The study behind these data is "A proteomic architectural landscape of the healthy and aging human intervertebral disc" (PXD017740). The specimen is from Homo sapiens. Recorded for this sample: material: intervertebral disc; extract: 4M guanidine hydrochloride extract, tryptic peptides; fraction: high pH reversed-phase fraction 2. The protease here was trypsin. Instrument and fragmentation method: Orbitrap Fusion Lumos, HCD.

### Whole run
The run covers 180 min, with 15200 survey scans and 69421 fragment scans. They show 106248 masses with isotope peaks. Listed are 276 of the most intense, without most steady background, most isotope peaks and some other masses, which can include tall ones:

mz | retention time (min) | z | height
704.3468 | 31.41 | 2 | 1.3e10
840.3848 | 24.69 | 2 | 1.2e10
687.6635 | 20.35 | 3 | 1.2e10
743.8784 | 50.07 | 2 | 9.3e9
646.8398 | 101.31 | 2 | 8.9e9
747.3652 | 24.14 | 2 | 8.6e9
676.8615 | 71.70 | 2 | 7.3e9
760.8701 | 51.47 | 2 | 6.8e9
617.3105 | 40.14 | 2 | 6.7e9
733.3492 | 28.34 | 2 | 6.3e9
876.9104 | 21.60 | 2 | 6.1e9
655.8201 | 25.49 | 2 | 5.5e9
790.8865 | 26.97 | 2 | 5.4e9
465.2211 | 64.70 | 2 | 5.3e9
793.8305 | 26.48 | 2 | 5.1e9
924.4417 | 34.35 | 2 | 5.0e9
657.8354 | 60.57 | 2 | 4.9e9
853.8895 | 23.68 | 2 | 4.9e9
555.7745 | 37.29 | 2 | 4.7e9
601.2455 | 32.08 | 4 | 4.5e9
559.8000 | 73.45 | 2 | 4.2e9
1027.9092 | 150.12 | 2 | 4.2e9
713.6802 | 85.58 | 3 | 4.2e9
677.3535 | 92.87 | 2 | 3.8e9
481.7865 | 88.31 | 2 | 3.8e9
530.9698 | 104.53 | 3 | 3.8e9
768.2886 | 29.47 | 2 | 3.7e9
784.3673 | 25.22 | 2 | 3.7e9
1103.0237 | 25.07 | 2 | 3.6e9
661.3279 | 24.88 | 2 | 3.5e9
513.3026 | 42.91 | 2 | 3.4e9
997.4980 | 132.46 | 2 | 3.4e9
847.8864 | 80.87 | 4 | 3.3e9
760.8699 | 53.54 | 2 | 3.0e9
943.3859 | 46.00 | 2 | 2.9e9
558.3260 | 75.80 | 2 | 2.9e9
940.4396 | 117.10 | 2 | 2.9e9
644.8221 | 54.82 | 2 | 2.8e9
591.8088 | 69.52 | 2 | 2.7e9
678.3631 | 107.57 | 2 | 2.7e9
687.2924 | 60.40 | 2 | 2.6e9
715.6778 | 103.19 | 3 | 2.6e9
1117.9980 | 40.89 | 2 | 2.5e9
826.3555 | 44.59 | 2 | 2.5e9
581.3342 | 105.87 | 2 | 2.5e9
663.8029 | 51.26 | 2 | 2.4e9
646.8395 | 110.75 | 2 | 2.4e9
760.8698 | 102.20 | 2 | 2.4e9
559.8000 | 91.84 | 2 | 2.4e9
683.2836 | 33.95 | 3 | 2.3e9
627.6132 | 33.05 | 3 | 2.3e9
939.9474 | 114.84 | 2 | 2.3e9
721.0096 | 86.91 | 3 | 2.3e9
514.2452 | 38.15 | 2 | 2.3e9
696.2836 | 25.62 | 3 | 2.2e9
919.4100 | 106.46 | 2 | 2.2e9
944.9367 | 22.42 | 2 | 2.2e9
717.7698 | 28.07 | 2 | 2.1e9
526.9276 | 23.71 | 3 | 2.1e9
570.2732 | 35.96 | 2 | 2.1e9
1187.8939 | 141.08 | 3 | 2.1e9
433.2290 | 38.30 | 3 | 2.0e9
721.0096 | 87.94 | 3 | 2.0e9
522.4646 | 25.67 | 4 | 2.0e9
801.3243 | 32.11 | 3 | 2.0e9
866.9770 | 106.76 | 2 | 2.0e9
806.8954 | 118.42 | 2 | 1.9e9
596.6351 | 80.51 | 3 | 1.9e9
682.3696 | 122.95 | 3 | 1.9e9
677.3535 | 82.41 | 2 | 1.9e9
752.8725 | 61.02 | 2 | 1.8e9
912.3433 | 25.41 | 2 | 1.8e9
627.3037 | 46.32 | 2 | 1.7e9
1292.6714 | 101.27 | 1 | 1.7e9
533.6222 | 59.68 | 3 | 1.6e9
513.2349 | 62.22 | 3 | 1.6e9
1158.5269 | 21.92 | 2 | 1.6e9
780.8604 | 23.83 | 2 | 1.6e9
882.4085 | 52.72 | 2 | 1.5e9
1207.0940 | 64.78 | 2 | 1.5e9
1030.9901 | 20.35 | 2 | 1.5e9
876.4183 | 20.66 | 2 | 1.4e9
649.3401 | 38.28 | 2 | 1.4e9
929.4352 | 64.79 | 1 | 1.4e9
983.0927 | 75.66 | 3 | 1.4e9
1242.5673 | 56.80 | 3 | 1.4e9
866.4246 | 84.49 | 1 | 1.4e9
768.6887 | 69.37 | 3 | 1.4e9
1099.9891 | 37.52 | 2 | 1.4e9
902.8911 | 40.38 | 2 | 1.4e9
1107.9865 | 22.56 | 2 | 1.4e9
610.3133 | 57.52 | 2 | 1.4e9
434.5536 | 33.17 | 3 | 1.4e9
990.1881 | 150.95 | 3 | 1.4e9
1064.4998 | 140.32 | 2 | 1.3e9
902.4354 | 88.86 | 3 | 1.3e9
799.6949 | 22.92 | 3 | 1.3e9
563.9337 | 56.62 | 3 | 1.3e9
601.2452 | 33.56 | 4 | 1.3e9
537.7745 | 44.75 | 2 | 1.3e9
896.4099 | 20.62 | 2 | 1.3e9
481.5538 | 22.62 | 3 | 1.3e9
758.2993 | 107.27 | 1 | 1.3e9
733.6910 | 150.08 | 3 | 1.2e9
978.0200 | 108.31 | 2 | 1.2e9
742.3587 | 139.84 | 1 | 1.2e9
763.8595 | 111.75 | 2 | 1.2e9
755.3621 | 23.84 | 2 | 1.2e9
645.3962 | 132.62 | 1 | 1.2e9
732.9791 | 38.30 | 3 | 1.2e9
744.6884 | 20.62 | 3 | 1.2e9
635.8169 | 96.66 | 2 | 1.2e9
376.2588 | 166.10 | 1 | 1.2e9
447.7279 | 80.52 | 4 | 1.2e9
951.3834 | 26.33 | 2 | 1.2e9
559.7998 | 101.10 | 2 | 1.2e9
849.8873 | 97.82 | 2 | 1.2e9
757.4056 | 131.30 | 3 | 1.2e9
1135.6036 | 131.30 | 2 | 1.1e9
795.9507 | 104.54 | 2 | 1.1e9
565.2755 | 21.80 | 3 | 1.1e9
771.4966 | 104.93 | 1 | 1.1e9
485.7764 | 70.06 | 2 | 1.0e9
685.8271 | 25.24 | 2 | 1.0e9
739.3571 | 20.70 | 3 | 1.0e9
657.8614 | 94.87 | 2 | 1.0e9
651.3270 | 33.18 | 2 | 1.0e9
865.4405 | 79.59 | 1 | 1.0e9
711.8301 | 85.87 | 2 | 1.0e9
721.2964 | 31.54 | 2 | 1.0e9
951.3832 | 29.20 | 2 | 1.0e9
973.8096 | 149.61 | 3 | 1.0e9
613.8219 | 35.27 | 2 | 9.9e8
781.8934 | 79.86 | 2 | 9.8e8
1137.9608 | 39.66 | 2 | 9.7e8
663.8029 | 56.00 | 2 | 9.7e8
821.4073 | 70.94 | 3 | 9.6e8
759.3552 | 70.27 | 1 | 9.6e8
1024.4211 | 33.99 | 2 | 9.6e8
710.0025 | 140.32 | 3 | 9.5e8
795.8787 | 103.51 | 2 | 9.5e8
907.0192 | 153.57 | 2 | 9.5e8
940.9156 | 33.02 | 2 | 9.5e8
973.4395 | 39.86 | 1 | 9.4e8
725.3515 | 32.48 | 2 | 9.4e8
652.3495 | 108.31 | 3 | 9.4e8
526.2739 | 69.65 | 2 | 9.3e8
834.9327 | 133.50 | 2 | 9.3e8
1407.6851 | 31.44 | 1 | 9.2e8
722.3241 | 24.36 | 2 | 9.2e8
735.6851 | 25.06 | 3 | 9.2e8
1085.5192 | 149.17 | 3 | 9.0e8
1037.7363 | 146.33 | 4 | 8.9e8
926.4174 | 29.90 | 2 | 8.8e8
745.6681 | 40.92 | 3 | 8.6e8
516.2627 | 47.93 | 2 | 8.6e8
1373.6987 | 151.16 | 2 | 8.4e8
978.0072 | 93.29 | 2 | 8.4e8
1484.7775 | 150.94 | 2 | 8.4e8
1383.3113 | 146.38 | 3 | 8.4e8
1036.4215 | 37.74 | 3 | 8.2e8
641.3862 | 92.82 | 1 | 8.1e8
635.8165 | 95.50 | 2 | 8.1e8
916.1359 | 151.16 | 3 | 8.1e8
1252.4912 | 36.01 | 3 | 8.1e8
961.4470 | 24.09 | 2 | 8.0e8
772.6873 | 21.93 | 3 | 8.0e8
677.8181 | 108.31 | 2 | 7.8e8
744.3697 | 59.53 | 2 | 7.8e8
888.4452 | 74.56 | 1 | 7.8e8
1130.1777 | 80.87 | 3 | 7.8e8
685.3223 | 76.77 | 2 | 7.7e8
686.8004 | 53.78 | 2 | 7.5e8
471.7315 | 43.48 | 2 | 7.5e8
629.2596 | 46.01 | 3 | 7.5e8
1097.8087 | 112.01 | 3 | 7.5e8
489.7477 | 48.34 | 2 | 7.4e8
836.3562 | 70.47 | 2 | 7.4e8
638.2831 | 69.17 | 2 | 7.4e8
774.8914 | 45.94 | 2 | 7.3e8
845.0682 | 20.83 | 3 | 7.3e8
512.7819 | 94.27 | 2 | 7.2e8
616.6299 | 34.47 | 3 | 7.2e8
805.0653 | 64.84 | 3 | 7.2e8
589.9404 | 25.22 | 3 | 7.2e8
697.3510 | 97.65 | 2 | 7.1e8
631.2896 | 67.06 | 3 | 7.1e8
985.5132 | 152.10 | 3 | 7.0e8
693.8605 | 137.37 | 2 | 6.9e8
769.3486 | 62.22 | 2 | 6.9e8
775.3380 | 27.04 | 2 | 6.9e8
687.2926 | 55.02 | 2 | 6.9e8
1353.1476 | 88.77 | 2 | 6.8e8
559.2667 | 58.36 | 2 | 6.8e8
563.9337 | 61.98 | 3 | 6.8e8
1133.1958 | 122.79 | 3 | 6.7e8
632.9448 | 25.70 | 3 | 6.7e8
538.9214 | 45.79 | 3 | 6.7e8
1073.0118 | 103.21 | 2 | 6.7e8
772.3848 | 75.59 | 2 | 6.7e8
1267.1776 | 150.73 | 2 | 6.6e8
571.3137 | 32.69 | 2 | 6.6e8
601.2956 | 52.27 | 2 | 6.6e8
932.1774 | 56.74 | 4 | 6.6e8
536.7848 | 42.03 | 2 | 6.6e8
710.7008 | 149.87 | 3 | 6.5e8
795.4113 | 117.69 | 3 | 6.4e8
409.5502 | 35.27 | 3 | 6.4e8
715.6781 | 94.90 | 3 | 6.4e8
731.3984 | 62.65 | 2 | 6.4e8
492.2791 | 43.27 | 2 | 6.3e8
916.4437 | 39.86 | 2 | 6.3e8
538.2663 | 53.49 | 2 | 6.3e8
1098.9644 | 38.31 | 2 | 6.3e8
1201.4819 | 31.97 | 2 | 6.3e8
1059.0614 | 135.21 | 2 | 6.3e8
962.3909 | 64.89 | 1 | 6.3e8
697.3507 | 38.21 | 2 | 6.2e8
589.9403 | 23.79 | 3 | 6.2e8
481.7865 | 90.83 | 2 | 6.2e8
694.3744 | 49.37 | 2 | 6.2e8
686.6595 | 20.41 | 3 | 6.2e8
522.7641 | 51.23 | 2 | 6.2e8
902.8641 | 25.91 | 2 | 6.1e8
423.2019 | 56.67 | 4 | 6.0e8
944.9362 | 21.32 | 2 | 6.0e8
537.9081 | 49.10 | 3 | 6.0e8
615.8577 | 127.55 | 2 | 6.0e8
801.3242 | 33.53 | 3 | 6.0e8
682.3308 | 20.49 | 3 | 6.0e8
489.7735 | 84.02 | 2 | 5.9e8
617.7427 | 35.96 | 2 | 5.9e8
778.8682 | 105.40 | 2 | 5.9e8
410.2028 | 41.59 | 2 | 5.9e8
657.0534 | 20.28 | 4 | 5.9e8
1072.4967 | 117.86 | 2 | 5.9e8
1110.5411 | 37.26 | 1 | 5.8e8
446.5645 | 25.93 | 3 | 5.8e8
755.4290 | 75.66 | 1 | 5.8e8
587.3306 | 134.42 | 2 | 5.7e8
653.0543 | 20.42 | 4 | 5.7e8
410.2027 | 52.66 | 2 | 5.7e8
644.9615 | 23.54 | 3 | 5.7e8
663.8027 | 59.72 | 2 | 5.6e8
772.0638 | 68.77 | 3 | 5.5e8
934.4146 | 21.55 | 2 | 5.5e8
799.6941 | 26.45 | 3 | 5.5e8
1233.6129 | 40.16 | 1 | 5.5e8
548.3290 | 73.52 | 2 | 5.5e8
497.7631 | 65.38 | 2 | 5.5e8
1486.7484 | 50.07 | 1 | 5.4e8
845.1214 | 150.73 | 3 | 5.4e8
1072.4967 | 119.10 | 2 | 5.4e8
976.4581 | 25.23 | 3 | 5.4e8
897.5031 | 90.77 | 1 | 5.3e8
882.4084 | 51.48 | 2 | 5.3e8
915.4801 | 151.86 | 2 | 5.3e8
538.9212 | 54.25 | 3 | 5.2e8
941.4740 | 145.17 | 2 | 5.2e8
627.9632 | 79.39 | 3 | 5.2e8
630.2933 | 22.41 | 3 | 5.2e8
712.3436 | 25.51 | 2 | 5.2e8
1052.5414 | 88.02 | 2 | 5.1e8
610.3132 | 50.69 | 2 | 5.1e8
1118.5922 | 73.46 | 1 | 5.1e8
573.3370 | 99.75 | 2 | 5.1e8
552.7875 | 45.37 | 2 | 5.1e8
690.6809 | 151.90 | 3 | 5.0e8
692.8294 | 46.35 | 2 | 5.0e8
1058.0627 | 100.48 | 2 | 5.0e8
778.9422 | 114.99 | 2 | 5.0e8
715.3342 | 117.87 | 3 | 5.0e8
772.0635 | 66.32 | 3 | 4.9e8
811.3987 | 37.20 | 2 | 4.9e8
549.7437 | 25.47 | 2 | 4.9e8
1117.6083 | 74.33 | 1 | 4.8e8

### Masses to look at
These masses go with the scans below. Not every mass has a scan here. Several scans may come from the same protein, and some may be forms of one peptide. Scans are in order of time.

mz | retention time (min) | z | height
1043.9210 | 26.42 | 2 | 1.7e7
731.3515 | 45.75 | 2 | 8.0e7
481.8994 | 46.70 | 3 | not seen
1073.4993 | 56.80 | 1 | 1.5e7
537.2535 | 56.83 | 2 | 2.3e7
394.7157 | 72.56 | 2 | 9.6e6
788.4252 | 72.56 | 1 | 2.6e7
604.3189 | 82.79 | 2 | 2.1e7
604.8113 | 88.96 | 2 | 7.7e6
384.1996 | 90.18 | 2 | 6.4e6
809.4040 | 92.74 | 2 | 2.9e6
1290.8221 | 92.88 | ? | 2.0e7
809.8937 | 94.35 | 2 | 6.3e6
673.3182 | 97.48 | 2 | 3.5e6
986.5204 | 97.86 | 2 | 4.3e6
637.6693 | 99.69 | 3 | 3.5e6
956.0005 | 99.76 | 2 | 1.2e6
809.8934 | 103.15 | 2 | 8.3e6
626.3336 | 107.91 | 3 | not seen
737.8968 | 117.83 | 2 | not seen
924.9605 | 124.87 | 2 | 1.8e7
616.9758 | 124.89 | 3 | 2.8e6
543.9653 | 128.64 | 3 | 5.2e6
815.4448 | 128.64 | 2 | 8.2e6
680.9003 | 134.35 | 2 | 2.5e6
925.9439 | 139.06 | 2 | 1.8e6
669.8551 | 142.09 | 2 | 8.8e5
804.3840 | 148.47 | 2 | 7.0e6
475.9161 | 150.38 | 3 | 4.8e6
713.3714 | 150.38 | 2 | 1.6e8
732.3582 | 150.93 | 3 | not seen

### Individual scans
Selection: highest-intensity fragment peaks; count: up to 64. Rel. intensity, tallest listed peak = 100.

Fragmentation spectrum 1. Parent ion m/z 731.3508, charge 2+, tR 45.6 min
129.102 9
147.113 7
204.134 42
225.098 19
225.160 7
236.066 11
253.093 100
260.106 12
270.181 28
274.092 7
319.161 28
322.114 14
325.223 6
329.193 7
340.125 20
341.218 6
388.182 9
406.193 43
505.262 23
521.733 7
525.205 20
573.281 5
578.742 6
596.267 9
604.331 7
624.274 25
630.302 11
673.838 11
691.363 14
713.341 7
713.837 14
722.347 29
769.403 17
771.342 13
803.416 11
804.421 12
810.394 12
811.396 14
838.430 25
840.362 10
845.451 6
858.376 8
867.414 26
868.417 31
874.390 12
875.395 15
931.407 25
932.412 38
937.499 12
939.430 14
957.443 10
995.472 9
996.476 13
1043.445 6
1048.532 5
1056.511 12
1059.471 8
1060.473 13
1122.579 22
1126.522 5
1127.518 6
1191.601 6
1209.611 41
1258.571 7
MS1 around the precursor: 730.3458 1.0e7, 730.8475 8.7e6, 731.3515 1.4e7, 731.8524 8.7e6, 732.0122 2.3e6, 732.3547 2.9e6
Labelled peaks:
147.113  y(1)
204.134  y(2)
319.161  y(3)
406.193  y(4)
505.262  y(5)
604.331  y(6)
691.363  y(7)
838.430  y(8)
937.499  y(9)
1122.579  y(11)
1209.611  y(12)
673.838  y(13)^2
253.093  b(2)
340.125  b(3)
525.205  b(5)
624.274  b(6)
771.342  b(7)
858.376  b(8)
957.443  b(9)
1056.511  b(10)
1258.571  b(12)
129.102  y(1)-H2O
388.182  y(4)-H2O
1048.532  y(10)-NH3
1191.601  y(12)-H2O
322.114  b(3)-H2O
840.362  b(8)-H2O
939.430  b(9)-H2O
1126.522  b(11)-NH3
225.098  a(2)
722.347  prec-H2O^2
1127.518  b(11)-NH3 iso1
Suggested sequence: DHSGQVFSVVSN[+0.9840]GK
Estimated probability: 99%

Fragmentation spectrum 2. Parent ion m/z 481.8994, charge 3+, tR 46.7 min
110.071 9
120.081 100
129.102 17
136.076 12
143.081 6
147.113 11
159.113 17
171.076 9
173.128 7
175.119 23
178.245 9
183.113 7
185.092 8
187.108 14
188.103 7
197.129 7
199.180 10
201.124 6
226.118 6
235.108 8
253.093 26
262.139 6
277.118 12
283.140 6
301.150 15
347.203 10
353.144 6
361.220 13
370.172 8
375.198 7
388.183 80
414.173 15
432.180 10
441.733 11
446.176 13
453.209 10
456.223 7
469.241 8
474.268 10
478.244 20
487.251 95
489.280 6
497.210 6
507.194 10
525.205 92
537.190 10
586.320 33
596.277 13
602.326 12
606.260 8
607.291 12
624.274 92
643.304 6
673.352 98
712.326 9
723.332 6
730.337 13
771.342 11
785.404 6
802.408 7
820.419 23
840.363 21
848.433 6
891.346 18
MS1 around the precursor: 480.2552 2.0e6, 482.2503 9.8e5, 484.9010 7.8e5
Against scan 1, the neutral mass is about 18.01 Da lighter. Shared peaks include that scan's b(2), b(5), b(6), b(7) and y(1). Shifted by that mass: that scan's y(3) to 301.150, y(4) to 388.183, y(5) to 487.251, y(6) to 586.320, y(7) to 673.352.
Labelled peaks:
147.113  y(1)
301.150  y(3)
388.183  y(4)
487.251  y(5)
586.320  y(6)
673.352  y(7)
820.419  y(8)
253.093  b(2)
525.205  b(5)
624.274  b(6)
771.342  b(7)
129.102  y(1)-H2O
187.108  y(2)-NH3
283.140  y(3)-H2O
370.172  y(4)-H2O
469.241  y(5)-H2O
802.408  y(8)-H2O
507.194  b(5)-H2O
606.260  b(6)-H2O
840.363  b(8)-H2O
497.210  a(5)
596.277  a(6)
235.108  internal-FS
110.071  H immonium
120.081  F immonium
Suggested sequence: DHSGQVFSVVSN[-17.0265]GK
Estimated probability: 60%

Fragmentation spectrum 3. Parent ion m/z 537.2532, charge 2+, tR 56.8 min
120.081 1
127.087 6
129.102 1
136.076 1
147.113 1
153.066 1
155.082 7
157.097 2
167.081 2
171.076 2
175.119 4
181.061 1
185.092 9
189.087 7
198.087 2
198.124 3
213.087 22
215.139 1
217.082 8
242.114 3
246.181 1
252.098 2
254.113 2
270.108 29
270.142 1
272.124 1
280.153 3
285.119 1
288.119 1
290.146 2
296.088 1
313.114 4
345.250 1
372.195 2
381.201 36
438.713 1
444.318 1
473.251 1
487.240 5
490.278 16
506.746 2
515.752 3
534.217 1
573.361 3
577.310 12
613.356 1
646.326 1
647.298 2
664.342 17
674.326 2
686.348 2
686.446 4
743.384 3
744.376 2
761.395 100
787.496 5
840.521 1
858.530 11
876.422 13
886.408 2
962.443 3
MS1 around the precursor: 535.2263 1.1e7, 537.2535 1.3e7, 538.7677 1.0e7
Labelled peaks:
175.119  y(1)
490.278  y(4)
577.310  y(5)
664.342  y(6)
761.395  y(7)
381.201  y(7)^2
876.422  y(8)
438.713  y(8)^2
487.240  y(9)^2
198.087  b(2)
313.114  b(3)
473.251  y(4)-NH3
280.153  y(5)-H2O^2
646.326  y(6)-H2O
743.384  y(7)-H2O
372.195  y(7)-H2O^2
285.119  a(3)
157.097  internal-PS-CO
167.081  internal-PS-H2O
185.092  internal-PS
213.087  internal-PD
254.113  internal-PSS-H2O
272.124  internal-PSS
120.081  F immonium
Suggested sequence: [+43.0058]-GPDPSSPAFR
Estimated probability: 85%

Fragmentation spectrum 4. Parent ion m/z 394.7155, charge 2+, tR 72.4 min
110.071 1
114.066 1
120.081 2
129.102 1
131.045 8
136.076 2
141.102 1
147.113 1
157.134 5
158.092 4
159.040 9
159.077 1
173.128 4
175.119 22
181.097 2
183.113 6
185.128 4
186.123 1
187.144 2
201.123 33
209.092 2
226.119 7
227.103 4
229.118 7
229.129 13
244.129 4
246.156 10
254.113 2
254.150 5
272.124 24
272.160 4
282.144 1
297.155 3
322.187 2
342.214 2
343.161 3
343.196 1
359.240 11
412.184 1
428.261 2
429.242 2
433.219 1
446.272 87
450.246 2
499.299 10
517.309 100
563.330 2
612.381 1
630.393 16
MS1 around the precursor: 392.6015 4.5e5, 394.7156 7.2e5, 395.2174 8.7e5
Labelled peaks:
175.119  y(1)
246.156  y(2)
359.240  y(3)
446.272  y(4)
517.309  y(5)
630.393  y(6)
159.040  b(1)
272.124  b(2)
343.161  b(3)
158.092  y(1)-NH3
229.129  y(2)-NH3
342.214  y(3)-NH3
428.261  y(4)-H2O
429.242  y(4)-NH3
499.299  y(5)-H2O
612.381  y(6)-H2O
254.113  b(2)-H2O
412.184  b(4)-H2O
131.045  a(1)
244.129  a(2)
157.134  internal-LA-CO
159.077  internal-AS
173.128  internal-SI-CO
183.113  internal-SI-H2O
185.128  internal-LA
201.123  internal-SI
254.150  internal-LAS-H2O
272.160  internal-LAS
343.196  internal-ASIA
Suggested sequence: [+43.0058]-DLASIAR
Estimated probability: 90%

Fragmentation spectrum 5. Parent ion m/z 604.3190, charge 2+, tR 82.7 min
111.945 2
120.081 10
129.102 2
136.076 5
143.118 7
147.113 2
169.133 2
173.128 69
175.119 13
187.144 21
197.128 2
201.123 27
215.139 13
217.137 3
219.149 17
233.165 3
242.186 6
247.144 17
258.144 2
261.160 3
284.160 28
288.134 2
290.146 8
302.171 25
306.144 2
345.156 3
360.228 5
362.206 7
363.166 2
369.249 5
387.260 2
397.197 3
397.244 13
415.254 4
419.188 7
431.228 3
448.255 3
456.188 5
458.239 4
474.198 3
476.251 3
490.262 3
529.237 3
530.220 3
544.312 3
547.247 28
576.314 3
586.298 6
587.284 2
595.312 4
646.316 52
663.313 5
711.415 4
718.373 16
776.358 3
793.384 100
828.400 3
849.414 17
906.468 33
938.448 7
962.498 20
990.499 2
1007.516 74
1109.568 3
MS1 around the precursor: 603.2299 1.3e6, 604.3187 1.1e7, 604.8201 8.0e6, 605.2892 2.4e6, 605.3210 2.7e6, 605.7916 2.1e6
Labelled peaks:
175.119  y(1)
290.146  y(2)
419.188  y(3)
547.247  y(4)
646.316  y(5)
793.384  y(6)
397.197  y(6)^2
906.468  y(7)
1007.516  y(8)
201.123  b(2)
302.171  b(3)
415.254  b(4)
529.237  y(4)-H2O
530.220  y(4)-NH3
776.358  y(6)-NH3
284.160  b(3)-H2O
397.244  b(4)-H2O
544.312  b(5)-H2O
173.128  a(2)
387.260  a(4)
595.312  prec-H2O^2
187.144  internal-IT-CO
197.128  internal-IT-H2O
215.139  internal-IT
219.149  internal-FV-CO
233.165  internal-LF-CO
247.144  internal-FV
261.160  internal-LF
360.228  internal-LFV
362.206  internal-TLF
120.081  F immonium
Suggested sequence: SITLFVQEDR
Estimated probability: 99%

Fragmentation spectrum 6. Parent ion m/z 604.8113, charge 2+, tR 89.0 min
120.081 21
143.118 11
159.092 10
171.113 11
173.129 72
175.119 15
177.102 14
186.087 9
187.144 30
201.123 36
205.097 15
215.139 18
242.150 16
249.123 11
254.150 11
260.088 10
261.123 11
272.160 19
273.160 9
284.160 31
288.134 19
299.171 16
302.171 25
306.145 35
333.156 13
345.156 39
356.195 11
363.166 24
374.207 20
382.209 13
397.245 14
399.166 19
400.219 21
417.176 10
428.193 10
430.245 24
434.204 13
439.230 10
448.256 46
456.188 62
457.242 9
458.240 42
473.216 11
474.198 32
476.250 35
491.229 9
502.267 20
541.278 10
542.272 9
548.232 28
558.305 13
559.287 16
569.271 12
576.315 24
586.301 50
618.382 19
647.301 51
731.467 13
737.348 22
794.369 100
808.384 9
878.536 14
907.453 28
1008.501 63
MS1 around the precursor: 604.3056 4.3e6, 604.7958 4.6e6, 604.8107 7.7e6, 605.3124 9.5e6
Compared with scan 5, this peptide measures about 0.98 Da heavier. Shared peaks include that scan's b(2), b(3) and y(1). Moved by the same mass: that scan's y(4) to 548.232, y(5) to 647.301, y(6) to 794.369, y(7) to 907.453, y(8) to 1008.501.
Labelled peaks:
175.119  y(1)
548.232  y(4)
647.301  y(5)
794.369  y(6)
907.453  y(7)
1008.501  y(8)
201.123  b(2)
302.171  b(3)
284.160  b(3)-H2O
397.245  b(4)-H2O
173.129  a(2)
120.081  F immonium
Suggested sequence: SITLFVQ[+0.9840]EDR
Estimated probability: 95%

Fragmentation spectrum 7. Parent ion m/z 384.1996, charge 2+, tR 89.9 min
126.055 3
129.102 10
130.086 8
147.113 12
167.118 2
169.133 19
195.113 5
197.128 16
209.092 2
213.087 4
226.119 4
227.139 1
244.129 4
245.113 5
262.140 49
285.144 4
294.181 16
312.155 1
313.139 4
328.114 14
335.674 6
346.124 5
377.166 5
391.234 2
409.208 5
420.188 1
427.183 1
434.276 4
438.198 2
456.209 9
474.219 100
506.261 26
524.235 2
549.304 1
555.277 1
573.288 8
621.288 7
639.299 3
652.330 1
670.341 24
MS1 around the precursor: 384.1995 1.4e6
Labelled peaks:
147.113  y(1)
262.140  y(2)
377.166  y(3)
474.219  y(4)
573.288  y(5)
670.341  y(6)
335.674  y(6)^2
195.113  b(2)
294.181  b(3)
391.234  b(4)
506.261  b(5)
621.288  b(6)
129.102  y(1)-H2O
130.086  y(1)-NH3
244.129  y(2)-H2O
245.113  y(2)-NH3
456.209  y(4)-H2O
555.277  y(5)-H2O
652.330  y(6)-H2O
167.118  a(2)
169.133  internal-PV-CO
197.128  internal-PV
213.087  internal-PD
312.155  internal-VPD
328.114  internal-PDD
409.208  internal-PVPD
427.183  internal-VPDD
524.235  internal-PVPDD
Suggested sequence: PPVPDDK
Estimated probability: 99%

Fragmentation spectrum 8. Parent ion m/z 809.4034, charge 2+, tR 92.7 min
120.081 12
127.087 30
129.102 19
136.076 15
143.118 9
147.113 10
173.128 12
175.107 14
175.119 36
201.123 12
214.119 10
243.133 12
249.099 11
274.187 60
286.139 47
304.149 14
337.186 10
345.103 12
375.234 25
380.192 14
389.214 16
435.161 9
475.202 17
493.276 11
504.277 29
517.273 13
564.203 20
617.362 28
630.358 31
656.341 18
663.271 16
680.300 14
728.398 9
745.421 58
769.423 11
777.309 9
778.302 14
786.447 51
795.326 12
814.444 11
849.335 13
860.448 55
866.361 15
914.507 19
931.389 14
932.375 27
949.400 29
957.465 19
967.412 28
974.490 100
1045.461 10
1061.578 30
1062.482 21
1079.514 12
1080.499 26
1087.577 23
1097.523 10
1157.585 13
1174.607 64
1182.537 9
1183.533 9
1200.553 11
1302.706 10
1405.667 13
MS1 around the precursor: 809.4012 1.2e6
Labelled peaks:
175.119  y(1)
274.187  y(2)
389.214  y(3)
517.273  y(4)
630.358  y(5)
786.447  y(7)
914.507  y(8)
1061.578  y(9)
214.119  b(3)
769.423  y(7)-NH3
120.081  F immonium
Suggested sequence: GGVNDNFQGVLQN[+0.9840]VR
Estimated probability: 99%

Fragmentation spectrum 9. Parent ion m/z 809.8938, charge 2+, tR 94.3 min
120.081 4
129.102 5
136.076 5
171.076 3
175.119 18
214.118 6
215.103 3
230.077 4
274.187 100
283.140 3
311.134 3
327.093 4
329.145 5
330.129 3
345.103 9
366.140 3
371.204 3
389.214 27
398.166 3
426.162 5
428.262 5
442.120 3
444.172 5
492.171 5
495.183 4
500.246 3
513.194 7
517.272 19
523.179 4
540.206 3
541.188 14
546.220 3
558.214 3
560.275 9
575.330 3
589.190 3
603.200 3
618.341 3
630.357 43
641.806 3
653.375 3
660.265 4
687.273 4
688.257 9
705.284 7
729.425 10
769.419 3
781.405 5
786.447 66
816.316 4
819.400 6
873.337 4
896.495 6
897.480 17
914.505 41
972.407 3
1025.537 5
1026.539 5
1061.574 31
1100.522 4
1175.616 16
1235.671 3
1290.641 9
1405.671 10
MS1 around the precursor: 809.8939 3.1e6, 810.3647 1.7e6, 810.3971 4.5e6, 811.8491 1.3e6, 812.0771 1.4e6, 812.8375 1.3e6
Relative to scan 8, this peptide measures about 0.98 Da heavier. The peaks in common include that scan's y(1), y(2), y(3), y(4), y(5), y(7), y(8) and y(9).
Labelled peaks:
175.119  y(1)
274.187  y(2)
389.214  y(3)
517.272  y(4)
630.357  y(5)
729.425  y(6)
786.447  y(7)
914.505  y(8)
1061.574  y(9)
1175.616  y(10)
1290.641  y(11)
1405.671  y(12)
214.118  b(3)
329.145  b(4)
444.172  b(5)
558.214  b(6)
705.284  b(7)
371.204  y(3)-H2O
500.246  y(4)-NH3
769.419  y(7)-NH3
897.480  y(8)-NH3
311.134  b(4)-H2O
426.162  b(5)-H2O
540.206  b(6)-H2O
541.188  b(6)-NH3
687.273  b(7)-H2O
688.257  b(7)-NH3
816.316  b(8)-NH3
873.337  b(9)-NH3
972.407  b(10)-NH3
215.103  internal-VN[+0.9840]
230.077  internal-DN
330.129  internal-VN[+0.9840]D
345.103  internal-N[+0.9840]DN
492.171  internal-N[+0.9840]DNF
120.081  F immonium
Suggested sequence: GGVN[+0.9840]DNFQGVLQN[+0.9840]VR
Estimated probability: 99%

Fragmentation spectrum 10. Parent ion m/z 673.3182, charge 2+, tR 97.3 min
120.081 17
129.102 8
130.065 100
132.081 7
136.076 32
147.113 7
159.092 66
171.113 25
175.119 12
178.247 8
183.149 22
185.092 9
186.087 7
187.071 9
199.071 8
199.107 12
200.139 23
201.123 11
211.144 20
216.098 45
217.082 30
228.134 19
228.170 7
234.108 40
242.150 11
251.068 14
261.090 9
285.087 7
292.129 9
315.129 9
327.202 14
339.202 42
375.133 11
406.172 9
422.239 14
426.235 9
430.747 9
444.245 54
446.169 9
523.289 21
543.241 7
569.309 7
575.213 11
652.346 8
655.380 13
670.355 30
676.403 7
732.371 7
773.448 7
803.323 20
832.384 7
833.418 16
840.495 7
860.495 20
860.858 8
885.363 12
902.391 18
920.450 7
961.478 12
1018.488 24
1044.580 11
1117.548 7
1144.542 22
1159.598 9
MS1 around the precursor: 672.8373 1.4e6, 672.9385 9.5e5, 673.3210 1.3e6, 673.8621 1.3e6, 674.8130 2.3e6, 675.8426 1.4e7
Labelled peaks:
234.108  y(2)
444.245  y(4)
261.090  b(2)
375.133  b(3)
446.169  b(4)
575.213  b(5)
803.323  b(7)
902.391  b(8)
216.098  y(2)-H2O
217.082  y(2)-NH3
426.235  y(4)-H2O
885.363  b(8)-NH3
315.129  internal-ENA
339.202  internal-PIQ
Suggested sequence: MENAELDVPIQS
Estimated probability: 99%

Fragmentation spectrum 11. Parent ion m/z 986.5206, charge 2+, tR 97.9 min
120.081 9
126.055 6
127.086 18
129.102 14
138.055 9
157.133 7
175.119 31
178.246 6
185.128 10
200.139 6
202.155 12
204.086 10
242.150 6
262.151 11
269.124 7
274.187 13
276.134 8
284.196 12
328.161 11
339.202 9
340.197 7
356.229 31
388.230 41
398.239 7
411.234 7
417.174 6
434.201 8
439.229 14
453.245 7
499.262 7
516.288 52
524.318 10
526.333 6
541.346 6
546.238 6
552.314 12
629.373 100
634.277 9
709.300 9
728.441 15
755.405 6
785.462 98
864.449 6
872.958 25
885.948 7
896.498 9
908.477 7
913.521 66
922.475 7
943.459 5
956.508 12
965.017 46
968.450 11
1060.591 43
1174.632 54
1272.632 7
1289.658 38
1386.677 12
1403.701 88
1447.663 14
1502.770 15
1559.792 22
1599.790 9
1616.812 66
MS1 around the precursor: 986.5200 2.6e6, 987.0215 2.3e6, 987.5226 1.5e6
Labelled peaks:
175.119  y(1)
274.187  y(2)
388.230  y(3)
516.288  y(4)
629.373  y(5)
728.441  y(6)
785.462  y(7)
913.521  y(8)
1060.591  y(9)
1174.632  y(10)
1289.658  y(11)
1403.701  y(12)
1502.770  y(13)
1559.792  y(14)
1616.812  y(15)
185.128  b(2)
356.229  b(3)
499.262  y(4)-NH3
896.498  y(8)-NH3
1272.632  y(11)-NH3
1386.677  y(12)-NH3
1599.790  y(15)-NH3
885.948  y(16)-NH3^2
339.202  b(3)-NH3
453.245  b(5)-NH3
552.314  b(6)-NH3
157.133  a(2)
242.150  internal-LQ
276.134  internal-FQ
328.161  internal-GGVN
398.239  internal-QGVL
120.081  F immonium
Suggested sequence: IAK[+43.0058]GGVNDNFQGVLQNVR
Estimated probability: 70%
Competing matches: [+43.0058]-IAKGGVNDNFQGVLQNVR 20%
The doubt is over which residue is modified.

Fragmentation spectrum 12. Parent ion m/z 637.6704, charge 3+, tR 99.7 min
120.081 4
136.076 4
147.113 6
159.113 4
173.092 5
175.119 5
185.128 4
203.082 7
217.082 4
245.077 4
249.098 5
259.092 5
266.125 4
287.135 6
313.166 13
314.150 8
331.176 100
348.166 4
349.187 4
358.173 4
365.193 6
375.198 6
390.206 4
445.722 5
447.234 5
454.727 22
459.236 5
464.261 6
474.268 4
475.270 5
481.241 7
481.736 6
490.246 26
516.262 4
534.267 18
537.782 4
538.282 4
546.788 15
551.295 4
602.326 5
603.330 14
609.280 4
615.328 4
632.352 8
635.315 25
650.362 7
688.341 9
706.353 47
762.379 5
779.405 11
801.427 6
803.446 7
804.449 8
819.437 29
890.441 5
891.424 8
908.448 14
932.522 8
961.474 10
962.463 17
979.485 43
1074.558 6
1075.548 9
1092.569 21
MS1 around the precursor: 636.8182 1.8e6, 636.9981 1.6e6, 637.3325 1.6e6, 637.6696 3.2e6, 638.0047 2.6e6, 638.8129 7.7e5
Labelled peaks:
147.113  y(1)
349.187  y(2)
534.267  y(4)
635.315  y(5)
706.353  y(6)
819.437  y(7)
932.522  y(8)
266.125  b(2)
365.193  b(3)
464.261  b(4)
551.295  b(5)
650.362  b(6)
779.405  b(7)
390.206  b(7)^2
908.448  b(8)
454.727  b(8)^2
979.485  b(9)
490.246  b(9)^2
1092.569  b(10)
546.788  b(10)^2
603.330  b(11)^2
331.176  y(2)-H2O
459.236  y(3)-H2O
688.341  y(6)-H2O
801.427  y(7)-H2O
249.098  b(2)-NH3
348.166  b(3)-NH3
447.234  b(4)-NH3
632.352  b(6)-H2O
762.379  b(7)-NH3
890.441  b(8)-H2O
891.424  b(8)-NH3
445.722  b(8)-H2O^2
961.474  b(9)-H2O
962.463  b(9)-NH3
481.241  b(9)-H2O^2
481.736  b(9)-NH3^2
1074.558  b(10)-H2O
1075.548  b(10)-NH3
537.782  b(10)-H2O^2
173.092  internal-AT
185.128  internal-AL
259.092  internal-EE
287.135  internal-TGQ
358.173  internal-ATGQ
538.282  b(10)-H2O^2 iso1
Suggested sequence: QHVVSVEEALLATGQW[+15.9949]K
Estimated probability: 90%

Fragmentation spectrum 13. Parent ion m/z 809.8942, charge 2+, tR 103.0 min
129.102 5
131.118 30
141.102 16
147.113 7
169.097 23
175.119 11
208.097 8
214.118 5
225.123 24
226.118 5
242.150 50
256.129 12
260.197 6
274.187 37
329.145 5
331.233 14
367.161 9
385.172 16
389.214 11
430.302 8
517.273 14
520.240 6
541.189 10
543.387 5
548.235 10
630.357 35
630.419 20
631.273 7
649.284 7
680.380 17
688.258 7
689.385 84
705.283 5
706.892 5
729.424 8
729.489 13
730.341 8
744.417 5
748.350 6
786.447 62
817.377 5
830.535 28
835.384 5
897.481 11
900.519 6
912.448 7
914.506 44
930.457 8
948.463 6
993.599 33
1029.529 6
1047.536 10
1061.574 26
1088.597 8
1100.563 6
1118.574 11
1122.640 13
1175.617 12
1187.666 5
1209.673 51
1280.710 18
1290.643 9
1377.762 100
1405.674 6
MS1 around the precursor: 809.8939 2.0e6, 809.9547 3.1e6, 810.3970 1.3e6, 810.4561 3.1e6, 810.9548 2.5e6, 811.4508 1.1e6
Same precursor as scan 9, but 9 min later. The peaks in common include scan 9's y(5), y(6), y(7), y(8), y(9), y(10), y(11) and y(12).
Labelled peaks:
175.119  y(1)
274.187  y(2)
389.214  y(3)
517.273  y(4)
630.357  y(5)
729.424  y(6)
786.447  y(7)
914.506  y(8)
1061.574  y(9)
1175.617  y(10)
1290.643  y(11)
1405.674  y(12)
214.118  b(3)
329.145  b(4)
705.283  b(7)
897.481  y(8)-NH3
541.189  b(6)-NH3
688.258  b(7)-NH3
Suggested sequence: GGVN[+0.9840]DNFQGVLQN[+0.9840]VR
Estimated probability: 99%

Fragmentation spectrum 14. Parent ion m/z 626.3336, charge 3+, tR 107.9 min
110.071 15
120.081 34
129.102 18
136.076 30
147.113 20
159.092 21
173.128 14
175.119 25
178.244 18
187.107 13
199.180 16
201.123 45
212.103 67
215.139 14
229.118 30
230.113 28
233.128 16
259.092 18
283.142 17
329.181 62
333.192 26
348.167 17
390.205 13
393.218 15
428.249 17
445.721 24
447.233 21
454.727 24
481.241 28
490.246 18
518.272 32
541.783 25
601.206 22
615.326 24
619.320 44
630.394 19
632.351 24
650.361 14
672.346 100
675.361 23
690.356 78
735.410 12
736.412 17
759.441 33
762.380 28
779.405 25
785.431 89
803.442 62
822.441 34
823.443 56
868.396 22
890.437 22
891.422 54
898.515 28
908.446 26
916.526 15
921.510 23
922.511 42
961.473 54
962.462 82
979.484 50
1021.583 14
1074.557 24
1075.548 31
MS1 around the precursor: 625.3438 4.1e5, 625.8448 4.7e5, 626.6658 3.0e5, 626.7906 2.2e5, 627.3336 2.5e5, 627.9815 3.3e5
Labelled peaks: none
Suggested sequence: no confident match

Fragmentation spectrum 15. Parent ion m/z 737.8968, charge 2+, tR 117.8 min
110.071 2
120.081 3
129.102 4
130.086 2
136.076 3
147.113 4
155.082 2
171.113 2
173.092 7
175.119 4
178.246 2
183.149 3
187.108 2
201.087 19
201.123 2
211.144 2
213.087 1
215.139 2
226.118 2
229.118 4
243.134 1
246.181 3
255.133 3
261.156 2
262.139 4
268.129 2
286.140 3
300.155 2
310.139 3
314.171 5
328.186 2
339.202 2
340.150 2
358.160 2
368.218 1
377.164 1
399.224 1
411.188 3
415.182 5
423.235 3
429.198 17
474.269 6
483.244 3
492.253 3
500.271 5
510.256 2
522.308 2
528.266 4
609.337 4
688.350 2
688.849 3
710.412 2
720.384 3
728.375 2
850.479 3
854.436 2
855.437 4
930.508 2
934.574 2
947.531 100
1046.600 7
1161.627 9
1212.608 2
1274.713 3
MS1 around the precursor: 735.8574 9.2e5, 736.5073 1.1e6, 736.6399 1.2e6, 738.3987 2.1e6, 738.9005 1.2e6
Labelled peaks:
175.119  y(1)
423.235  y(3)
522.308  y(4)
609.337  y(5)
850.479  y(7)
947.531  y(8)
474.269  y(8)^2
1046.600  y(9)
1161.627  y(10)
1274.713  y(11)
201.087  b(2)
314.171  b(3)
429.198  b(4)
528.266  b(5)
930.508  y(8)-NH3
411.188  b(4)-H2O
510.256  b(5)-H2O
173.092  a(2)
500.271  a(5)
183.149  internal-PI-CO
187.108  internal-SV
201.123  internal-LD-CO
211.144  internal-PI
215.139  internal-EL-CO
229.118  internal-LD
243.134  internal-EL
328.186  internal-LDV
339.202  internal-PIQ
340.150  internal-ELD-H2O
358.160  internal-ELD
120.081  F immonium
Suggested sequence: AELDVPIQSVFTR
Estimated probability: 99%

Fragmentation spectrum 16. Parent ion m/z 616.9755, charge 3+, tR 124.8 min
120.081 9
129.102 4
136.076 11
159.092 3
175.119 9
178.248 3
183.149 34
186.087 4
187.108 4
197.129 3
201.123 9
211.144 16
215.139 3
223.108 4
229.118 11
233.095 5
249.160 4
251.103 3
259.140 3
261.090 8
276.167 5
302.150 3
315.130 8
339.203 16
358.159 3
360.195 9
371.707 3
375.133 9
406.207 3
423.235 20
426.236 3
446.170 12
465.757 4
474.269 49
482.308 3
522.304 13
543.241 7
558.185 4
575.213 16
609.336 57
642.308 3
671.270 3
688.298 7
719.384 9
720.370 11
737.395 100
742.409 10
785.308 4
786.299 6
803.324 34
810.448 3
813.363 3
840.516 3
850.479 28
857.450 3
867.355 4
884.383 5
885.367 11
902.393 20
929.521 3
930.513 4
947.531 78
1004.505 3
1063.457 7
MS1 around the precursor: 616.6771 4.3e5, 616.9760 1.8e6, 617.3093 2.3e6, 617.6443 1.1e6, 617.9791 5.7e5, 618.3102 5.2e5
Compared with scan 15, the neutral mass is about 374.13 Da heavier. The peaks in common include scan 15's y(1), y(3), y(4), y(5), y(7), y(8) and y(8)^2. Moved by the same mass: that scan's b(2) to 575.213 (b(5) here), b(3) to 688.298 (b(6) here), b(4) to 803.324 (b(7) here), b(5) to 902.393 (b(8) here).
Labelled peaks:
175.119  y(1)
276.167  y(2)
423.235  y(3)
522.304  y(4)
609.336  y(5)
737.395  y(6)
850.479  y(7)
947.531  y(8)
474.269  y(8)^2
261.090  b(2)
375.133  b(3)
446.170  b(4)
575.213  b(5)
688.298  b(6)
803.324  b(7)
902.393  b(8)
259.140  y(2)-NH3
406.207  y(3)-NH3
719.384  y(6)-H2O
720.370  y(6)-NH3
360.195  y(6)-H2O^2
929.521  y(8)-H2O
930.513  y(8)-NH3
465.757  y(8)-NH3^2
558.185  b(5)-NH3
671.270  b(6)-NH3
785.308  b(7)-H2O
786.299  b(7)-NH3
884.383  b(8)-H2O
885.367  b(8)-NH3
233.095  a(2)
183.149  internal-PI-CO
186.087  internal-NA
187.108  internal-SV
197.129  internal-VP
201.123  internal-LD-CO
211.144  internal-PI
229.118  internal-LD
315.130  internal-ENA
339.203  internal-PIQ
358.159  internal-ELD
426.236  internal-PIQS
120.081  F immonium
Suggested sequence: MENAELDVPIQSVFTR
Estimated probability: 99%

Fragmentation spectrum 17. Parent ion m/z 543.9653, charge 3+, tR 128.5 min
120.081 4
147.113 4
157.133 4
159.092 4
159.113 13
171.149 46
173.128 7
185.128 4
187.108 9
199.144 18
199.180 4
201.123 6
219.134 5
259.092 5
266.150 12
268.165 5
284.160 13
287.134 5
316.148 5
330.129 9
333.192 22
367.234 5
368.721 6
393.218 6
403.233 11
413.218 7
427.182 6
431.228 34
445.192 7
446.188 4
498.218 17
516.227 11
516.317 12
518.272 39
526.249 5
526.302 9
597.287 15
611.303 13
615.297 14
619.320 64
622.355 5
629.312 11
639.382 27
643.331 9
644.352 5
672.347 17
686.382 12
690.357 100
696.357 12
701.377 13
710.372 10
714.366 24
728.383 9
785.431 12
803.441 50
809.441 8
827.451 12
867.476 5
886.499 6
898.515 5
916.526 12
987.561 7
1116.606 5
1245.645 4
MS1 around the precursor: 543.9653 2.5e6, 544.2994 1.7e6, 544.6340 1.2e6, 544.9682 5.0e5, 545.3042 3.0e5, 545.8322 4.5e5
Labelled peaks:
147.113  y(1)
333.192  y(2)
518.272  y(4)
619.320  y(5)
690.357  y(6)
803.441  y(7)
916.526  y(8)
987.561  y(9)
1116.606  y(10)
1245.645  y(11)
199.144  b(2)
643.331  b(6)
714.366  b(7)
827.451  b(8)
672.347  y(6)-H2O
785.431  y(7)-H2O
393.218  y(7)-H2O^2
898.515  y(8)-H2O
268.165  b(3)-H2O
367.234  b(4)-H2O
696.357  b(7)-H2O
809.441  b(8)-H2O
171.149  a(2)
157.133  internal-AL-CO
159.113  internal-VS-CO
185.128  internal-AL
187.108  internal-VS
259.092  internal-EE
287.134  internal-TGQ
316.148  internal-SVE
330.129  internal-EEA
445.192  internal-SVEE
159.092  W immonium
Suggested sequence: VVSVEEALLATGQWK
Estimated probability: 99%

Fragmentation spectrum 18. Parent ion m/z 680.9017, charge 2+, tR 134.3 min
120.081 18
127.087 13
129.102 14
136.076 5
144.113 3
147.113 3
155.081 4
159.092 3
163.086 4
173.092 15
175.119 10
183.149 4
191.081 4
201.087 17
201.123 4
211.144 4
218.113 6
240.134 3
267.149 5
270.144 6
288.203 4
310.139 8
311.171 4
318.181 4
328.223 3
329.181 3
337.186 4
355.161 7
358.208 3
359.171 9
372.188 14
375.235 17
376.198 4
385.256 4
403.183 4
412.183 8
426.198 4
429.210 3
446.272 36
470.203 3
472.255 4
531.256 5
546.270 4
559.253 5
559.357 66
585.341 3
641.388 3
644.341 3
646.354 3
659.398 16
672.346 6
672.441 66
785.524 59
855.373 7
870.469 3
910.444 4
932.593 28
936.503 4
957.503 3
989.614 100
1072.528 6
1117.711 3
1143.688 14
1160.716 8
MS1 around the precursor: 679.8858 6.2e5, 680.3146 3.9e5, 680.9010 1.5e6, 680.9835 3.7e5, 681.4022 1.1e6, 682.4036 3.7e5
Labelled peaks:
175.119  y(1)
288.203  y(2)
375.235  y(3)
446.272  y(4)
559.357  y(5)
672.441  y(6)
785.524  y(7)
932.593  y(8)
989.614  y(9)
1160.716  y(10)
201.087  b(2)
372.188  b(3)
429.210  b(4)
358.208  y(3)-NH3
1143.688  y(10)-NH3
355.161  b(3)-NH3
412.183  b(4)-NH3
559.253  b(5)-NH3
173.092  a(2)
201.123  internal-SL
318.181  internal-GFL
376.198  internal-K[+43.0058]GF
120.081  F immonium
Suggested sequence: AEK[+43.0058]GFLLLASLR
Estimated probability: 90%

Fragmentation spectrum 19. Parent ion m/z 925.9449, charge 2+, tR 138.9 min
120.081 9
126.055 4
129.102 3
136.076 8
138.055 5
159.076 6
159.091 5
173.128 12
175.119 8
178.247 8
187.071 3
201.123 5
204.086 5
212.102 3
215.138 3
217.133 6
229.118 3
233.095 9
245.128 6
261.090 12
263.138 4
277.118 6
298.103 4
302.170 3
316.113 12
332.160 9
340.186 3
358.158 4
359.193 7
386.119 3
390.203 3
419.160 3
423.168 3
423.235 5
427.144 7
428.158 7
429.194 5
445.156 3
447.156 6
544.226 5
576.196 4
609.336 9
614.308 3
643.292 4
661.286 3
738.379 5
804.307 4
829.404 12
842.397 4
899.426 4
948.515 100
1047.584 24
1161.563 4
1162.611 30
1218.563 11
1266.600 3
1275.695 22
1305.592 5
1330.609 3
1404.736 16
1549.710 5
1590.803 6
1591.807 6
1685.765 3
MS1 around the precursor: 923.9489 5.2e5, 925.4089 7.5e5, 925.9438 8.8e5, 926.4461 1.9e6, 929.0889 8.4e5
Compared with scan 16, the neutral mass is about 1.97 Da heavier. Recurring here: that scan's b(2), y(1), y(3) and y(5).
Labelled peaks:
175.119  y(1)
423.235  y(3)
609.336  y(5)
738.379  y(6)
948.515  y(8)
1047.584  y(9)
1162.611  y(10)
1275.695  y(11)
1404.736  y(12)
1590.803  y(14)
261.090  b(2)
447.156  b(4)
576.196  b(5)
804.307  b(7)
233.095  a(2)
419.160  a(4)
159.076  internal-N[+0.9840]A-CO
187.071  internal-N[+0.9840]A
201.123  internal-LD-CO
229.118  internal-LD
298.103  internal-EN[+0.9840]A-H2O
316.113  internal-EN[+0.9840]A
340.186  internal-PIQ[+0.9840]
445.156  internal-EN[+0.9840]AE
120.081  F immonium
1591.807  y(14) iso1
Suggested sequence: MEN[+0.9840]AELDVPIQ[+0.9840]SVFTR
Estimated probability: 95%

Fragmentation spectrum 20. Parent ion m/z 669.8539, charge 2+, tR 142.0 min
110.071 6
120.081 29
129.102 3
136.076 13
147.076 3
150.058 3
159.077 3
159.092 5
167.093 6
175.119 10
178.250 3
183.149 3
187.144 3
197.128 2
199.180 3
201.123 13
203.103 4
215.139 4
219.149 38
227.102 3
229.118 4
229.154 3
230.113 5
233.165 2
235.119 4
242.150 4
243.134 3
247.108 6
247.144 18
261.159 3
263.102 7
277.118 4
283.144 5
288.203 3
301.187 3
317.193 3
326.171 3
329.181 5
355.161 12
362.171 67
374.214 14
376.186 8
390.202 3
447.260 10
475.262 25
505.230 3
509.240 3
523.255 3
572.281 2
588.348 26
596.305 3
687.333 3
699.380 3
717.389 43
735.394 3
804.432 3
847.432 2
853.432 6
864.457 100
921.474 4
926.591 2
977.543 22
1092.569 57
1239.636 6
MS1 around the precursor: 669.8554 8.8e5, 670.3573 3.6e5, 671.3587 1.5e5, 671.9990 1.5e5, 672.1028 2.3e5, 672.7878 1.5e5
Labelled peaks:
175.119  y(1)
317.193  y(3)
374.214  y(4)
588.348  y(6)
717.389  y(7)
977.543  y(9)
1092.569  y(10)
1239.636  y(11)
247.144  b(2)
362.171  b(3)
864.457  b(7)
699.380  y(7)-H2O
847.432  y(8)-NH3
219.149  a(2)
159.077  internal-TG
187.144  internal-LT-CO
197.128  internal-LT-H2O
201.123  internal-DI-CO
215.139  internal-LT
229.118  internal-DI
230.113  internal-TGA
233.165  internal-IF-CO
243.134  internal-EL
261.159  internal-IF
263.102  internal-FD
277.118  internal-FE
376.186  internal-FDI
390.202  internal-IFE
505.230  internal-DIFE
523.255  internal-FDIF
120.081  F immonium
Suggested sequence: VFDIFELTGAAR
Estimated probability: 99%

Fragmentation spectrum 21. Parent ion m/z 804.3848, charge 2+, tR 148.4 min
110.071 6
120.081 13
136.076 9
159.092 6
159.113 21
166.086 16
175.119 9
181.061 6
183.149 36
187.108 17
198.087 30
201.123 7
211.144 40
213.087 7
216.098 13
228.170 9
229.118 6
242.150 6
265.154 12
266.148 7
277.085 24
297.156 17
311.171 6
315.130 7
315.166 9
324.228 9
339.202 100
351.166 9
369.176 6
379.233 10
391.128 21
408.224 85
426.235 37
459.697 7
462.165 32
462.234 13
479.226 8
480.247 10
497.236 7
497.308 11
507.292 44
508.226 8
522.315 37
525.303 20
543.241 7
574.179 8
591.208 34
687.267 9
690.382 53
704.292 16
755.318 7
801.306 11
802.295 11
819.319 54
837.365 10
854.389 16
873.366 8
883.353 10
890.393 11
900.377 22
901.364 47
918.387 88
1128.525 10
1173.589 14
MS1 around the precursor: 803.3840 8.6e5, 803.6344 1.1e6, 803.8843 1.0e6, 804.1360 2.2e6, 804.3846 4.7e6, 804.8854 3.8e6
Labelled peaks:
166.086  y(1)
265.154  y(2)
480.247  y(4)
690.382  y(6)
277.085  b(2)
391.128  b(3)
462.165  b(4)
591.208  b(5)
704.292  b(6)
819.319  b(7)
918.387  b(8)
1128.525  b(10)
462.234  y(4)-H2O
213.087  b(2)-CH4SO
574.179  b(5)-NH3
687.267  b(6)-NH3
755.318  b(7)-CH4SO
801.306  b(7)-H2O
802.295  b(7)-NH3
854.389  b(8)-CH4SO
900.377  b(8)-H2O
901.364  b(8)-NH3
890.393  a(8)
297.156  internal-QSV-H2O
315.130  internal-ENA
315.166  internal-QSV
339.202  internal-PIQ
426.235  internal-PIQS
525.303  internal-PIQSV
120.081  F immonium
Suggested sequence: M[+15.9949]ENAELDVPIQSVF
Estimated probability: 99%

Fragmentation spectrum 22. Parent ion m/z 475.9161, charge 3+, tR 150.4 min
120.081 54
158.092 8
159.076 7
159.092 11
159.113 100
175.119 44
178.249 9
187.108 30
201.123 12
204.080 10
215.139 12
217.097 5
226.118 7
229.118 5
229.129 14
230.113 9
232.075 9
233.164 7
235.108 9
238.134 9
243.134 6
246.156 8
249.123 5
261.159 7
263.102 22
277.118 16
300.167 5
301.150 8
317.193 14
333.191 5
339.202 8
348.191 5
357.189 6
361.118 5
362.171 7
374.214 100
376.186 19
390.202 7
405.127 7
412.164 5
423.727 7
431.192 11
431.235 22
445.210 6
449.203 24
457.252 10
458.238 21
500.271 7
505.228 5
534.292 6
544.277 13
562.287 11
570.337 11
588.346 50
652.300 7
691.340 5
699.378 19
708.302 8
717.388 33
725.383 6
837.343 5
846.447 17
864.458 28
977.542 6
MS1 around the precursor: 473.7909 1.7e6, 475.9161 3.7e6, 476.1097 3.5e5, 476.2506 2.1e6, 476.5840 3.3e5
Against scan 20, this peptide measures about 87.03 Da heavier. The peaks in common include scan 20's y(1), y(3), y(4), y(6), y(7) and y(9). Shifted by that mass: that scan's b(3) to 449.203 (b(4) here).
Labelled peaks:
175.119  y(1)
246.156  y(2)
317.193  y(3)
374.214  y(4)
238.134  y(5)^2
588.346  y(6)
717.388  y(7)
864.458  y(8)
977.542  y(9)
187.108  b(2)
449.203  b(4)
562.287  b(5)
158.092  y(1)-NH3
229.129  y(2)-NH3
300.167  y(3)-NH3
357.189  y(4)-NH3
457.252  y(5)-H2O
458.238  y(5)-NH3
570.337  y(6)-H2O
699.378  y(7)-H2O
846.447  y(8)-H2O
423.727  y(8)-H2O^2
431.192  b(4)-H2O
544.277  b(5)-H2O
691.340  b(6)-H2O
159.113  a(2)
534.292  a(5)
159.076  internal-TG
201.123  internal-DI-CO
215.139  internal-LT
229.118  internal-DI
230.113  internal-TGA
233.164  internal-IF-CO
235.108  internal-FD-CO
243.134  internal-EL
249.123  internal-FE-CO
261.159  internal-IF
263.102  internal-FD
277.118  internal-FE
301.150  internal-TGAA
362.171  internal-VFD
376.186  internal-FDI
390.202  internal-IFE
505.228  internal-DIFE
120.081  F immonium
Suggested sequence: SVFDIFELTGAAR
Estimated probability: 99%

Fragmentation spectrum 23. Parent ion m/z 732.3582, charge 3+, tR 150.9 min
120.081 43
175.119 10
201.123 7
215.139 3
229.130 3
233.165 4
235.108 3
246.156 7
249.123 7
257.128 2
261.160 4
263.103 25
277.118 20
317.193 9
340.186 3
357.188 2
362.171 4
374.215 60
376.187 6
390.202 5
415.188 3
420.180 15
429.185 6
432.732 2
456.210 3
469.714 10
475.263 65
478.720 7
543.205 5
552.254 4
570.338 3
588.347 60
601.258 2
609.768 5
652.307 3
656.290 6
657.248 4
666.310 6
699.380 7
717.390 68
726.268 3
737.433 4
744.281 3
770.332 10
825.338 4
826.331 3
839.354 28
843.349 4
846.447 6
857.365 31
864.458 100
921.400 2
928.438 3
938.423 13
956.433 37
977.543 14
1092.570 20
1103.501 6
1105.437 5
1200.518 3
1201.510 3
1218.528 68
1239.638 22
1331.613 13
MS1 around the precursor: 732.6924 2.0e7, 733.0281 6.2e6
Relative to scan 22, this peptide measures about 769.33 Da heavier. The peaks in common include scan 22's y(1), y(2), y(3), y(4), y(6), y(7), y(8) and y(9). Shifted by that mass: that scan's b(2) to 956.433 (b(10) here), b(4) to 1218.528 (b(12) here), b(5) to 1331.613 (b(13) here).
Labelled peaks:
175.119  y(1)
246.156  y(2)
317.193  y(3)
374.215  y(4)
475.263  y(5)
588.347  y(6)
717.390  y(7)
864.458  y(8)
432.732  y(8)^2
977.543  y(9)
1092.570  y(10)
1239.638  y(11)
928.438  y(18)^2
340.186  b(3)
656.290  b(7)
770.332  b(8)
857.365  b(9)
956.433  b(10)
1103.501  b(11)
1218.528  b(12)
1331.613  b(13)
229.130  y(2)-NH3
357.188  y(4)-NH3
570.338  y(6)-H2O
699.380  y(7)-H2O
846.447  y(8)-H2O
839.354  b(9)-H2O
938.423  b(10)-H2O
1200.518  b(12)-H2O
1201.510  b(12)-NH3
215.139  internal-LT
233.165  internal-IF-CO
235.108  internal-FD-CO
249.123  internal-FE-CO
261.160  internal-IF
263.103  internal-FD
277.118  internal-FE
362.171  internal-VFD
376.187  internal-FDI
390.202  internal-IFE
543.205  internal-PESGGD
120.081  F immonium
Suggested sequence: IPESGGDNSVFDIFELTGAAR
Estimated probability: 98%

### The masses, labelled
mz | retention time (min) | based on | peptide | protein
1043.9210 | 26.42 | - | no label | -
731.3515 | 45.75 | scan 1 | DHSGQVFSVVSN[+0.9840]GK | THBS1
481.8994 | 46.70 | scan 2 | DHSGQVFSVVSN[-17.0265]GK (uncertain) | THBS1, if the peptide is right
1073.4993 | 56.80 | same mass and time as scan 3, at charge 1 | [+43.0058]-GPDPSSPAFR | THBS1
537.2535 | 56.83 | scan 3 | [+43.0058]-GPDPSSPAFR | THBS1
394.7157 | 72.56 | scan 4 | [+43.0058]-DLASIAR | THBS1
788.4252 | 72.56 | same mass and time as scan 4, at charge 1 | [+43.0058]-DLASIAR | THBS1
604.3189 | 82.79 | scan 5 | SITLFVQEDR | THBS1
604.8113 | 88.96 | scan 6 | SITLFVQ[+0.9840]EDR | THBS1
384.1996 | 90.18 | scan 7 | PPVPDDK | THBS1
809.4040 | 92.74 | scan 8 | GGVNDNFQGVLQN[+0.9840]VR | THBS1
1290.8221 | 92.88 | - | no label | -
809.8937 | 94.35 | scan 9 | GGVN[+0.9840]DNFQGVLQN[+0.9840]VR | THBS1
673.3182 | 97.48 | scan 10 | MENAELDVPIQS | THBS1
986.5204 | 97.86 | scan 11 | IAK[+43.0058]GGVNDNFQGVLQNVR (site uncertain) | THBS1
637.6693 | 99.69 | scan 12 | QHVVSVEEALLATGQW[+15.9949]K | THBS1
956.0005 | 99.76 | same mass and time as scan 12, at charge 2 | QHVVSVEEALLATGQW[+15.9949]K | THBS1
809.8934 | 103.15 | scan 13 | GGVN[+0.9840]DNFQGVLQN[+0.9840]VR | THBS1
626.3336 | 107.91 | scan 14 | no label | -
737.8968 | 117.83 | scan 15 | AELDVPIQSVFTR | THBS1
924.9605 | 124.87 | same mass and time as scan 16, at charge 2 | MENAELDVPIQSVFTR | THBS1
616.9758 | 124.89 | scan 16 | MENAELDVPIQSVFTR | THBS1
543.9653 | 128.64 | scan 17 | VVSVEEALLATGQWK | THBS1
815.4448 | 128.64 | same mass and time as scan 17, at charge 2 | VVSVEEALLATGQWK | THBS1
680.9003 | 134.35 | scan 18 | AEK[+43.0058]GFLLLASLR | THBS1
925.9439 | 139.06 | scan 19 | MEN[+0.9840]AELDVPIQ[+0.9840]SVFTR | THBS1
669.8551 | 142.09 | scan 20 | VFDIFELTGAAR | THBS1
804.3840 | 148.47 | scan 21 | M[+15.9949]ENAELDVPIQSVF | THBS1
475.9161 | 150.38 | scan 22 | SVFDIFELTGAAR | THBS1
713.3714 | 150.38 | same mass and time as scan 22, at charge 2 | SVFDIFELTGAAR | THBS1
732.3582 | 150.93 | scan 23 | IPESGGDNSVFDIFELTGAAR | THBS1

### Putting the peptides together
- Scans 1, 3, 4, 5, 6, 7, 8, 9, 10, 11, 12, 13, 15, 16, 17, 18, 19, 20, 21, 22 and 23: 17 peptides of Thrombospondin-1 (THBS1, P07996). These scans cover residues 21-41, 51-60, 68-74, 84-95, 111-124, 138-164, 174-196 and 199-216 of its 1170 residues. Scan 2 may belong here too.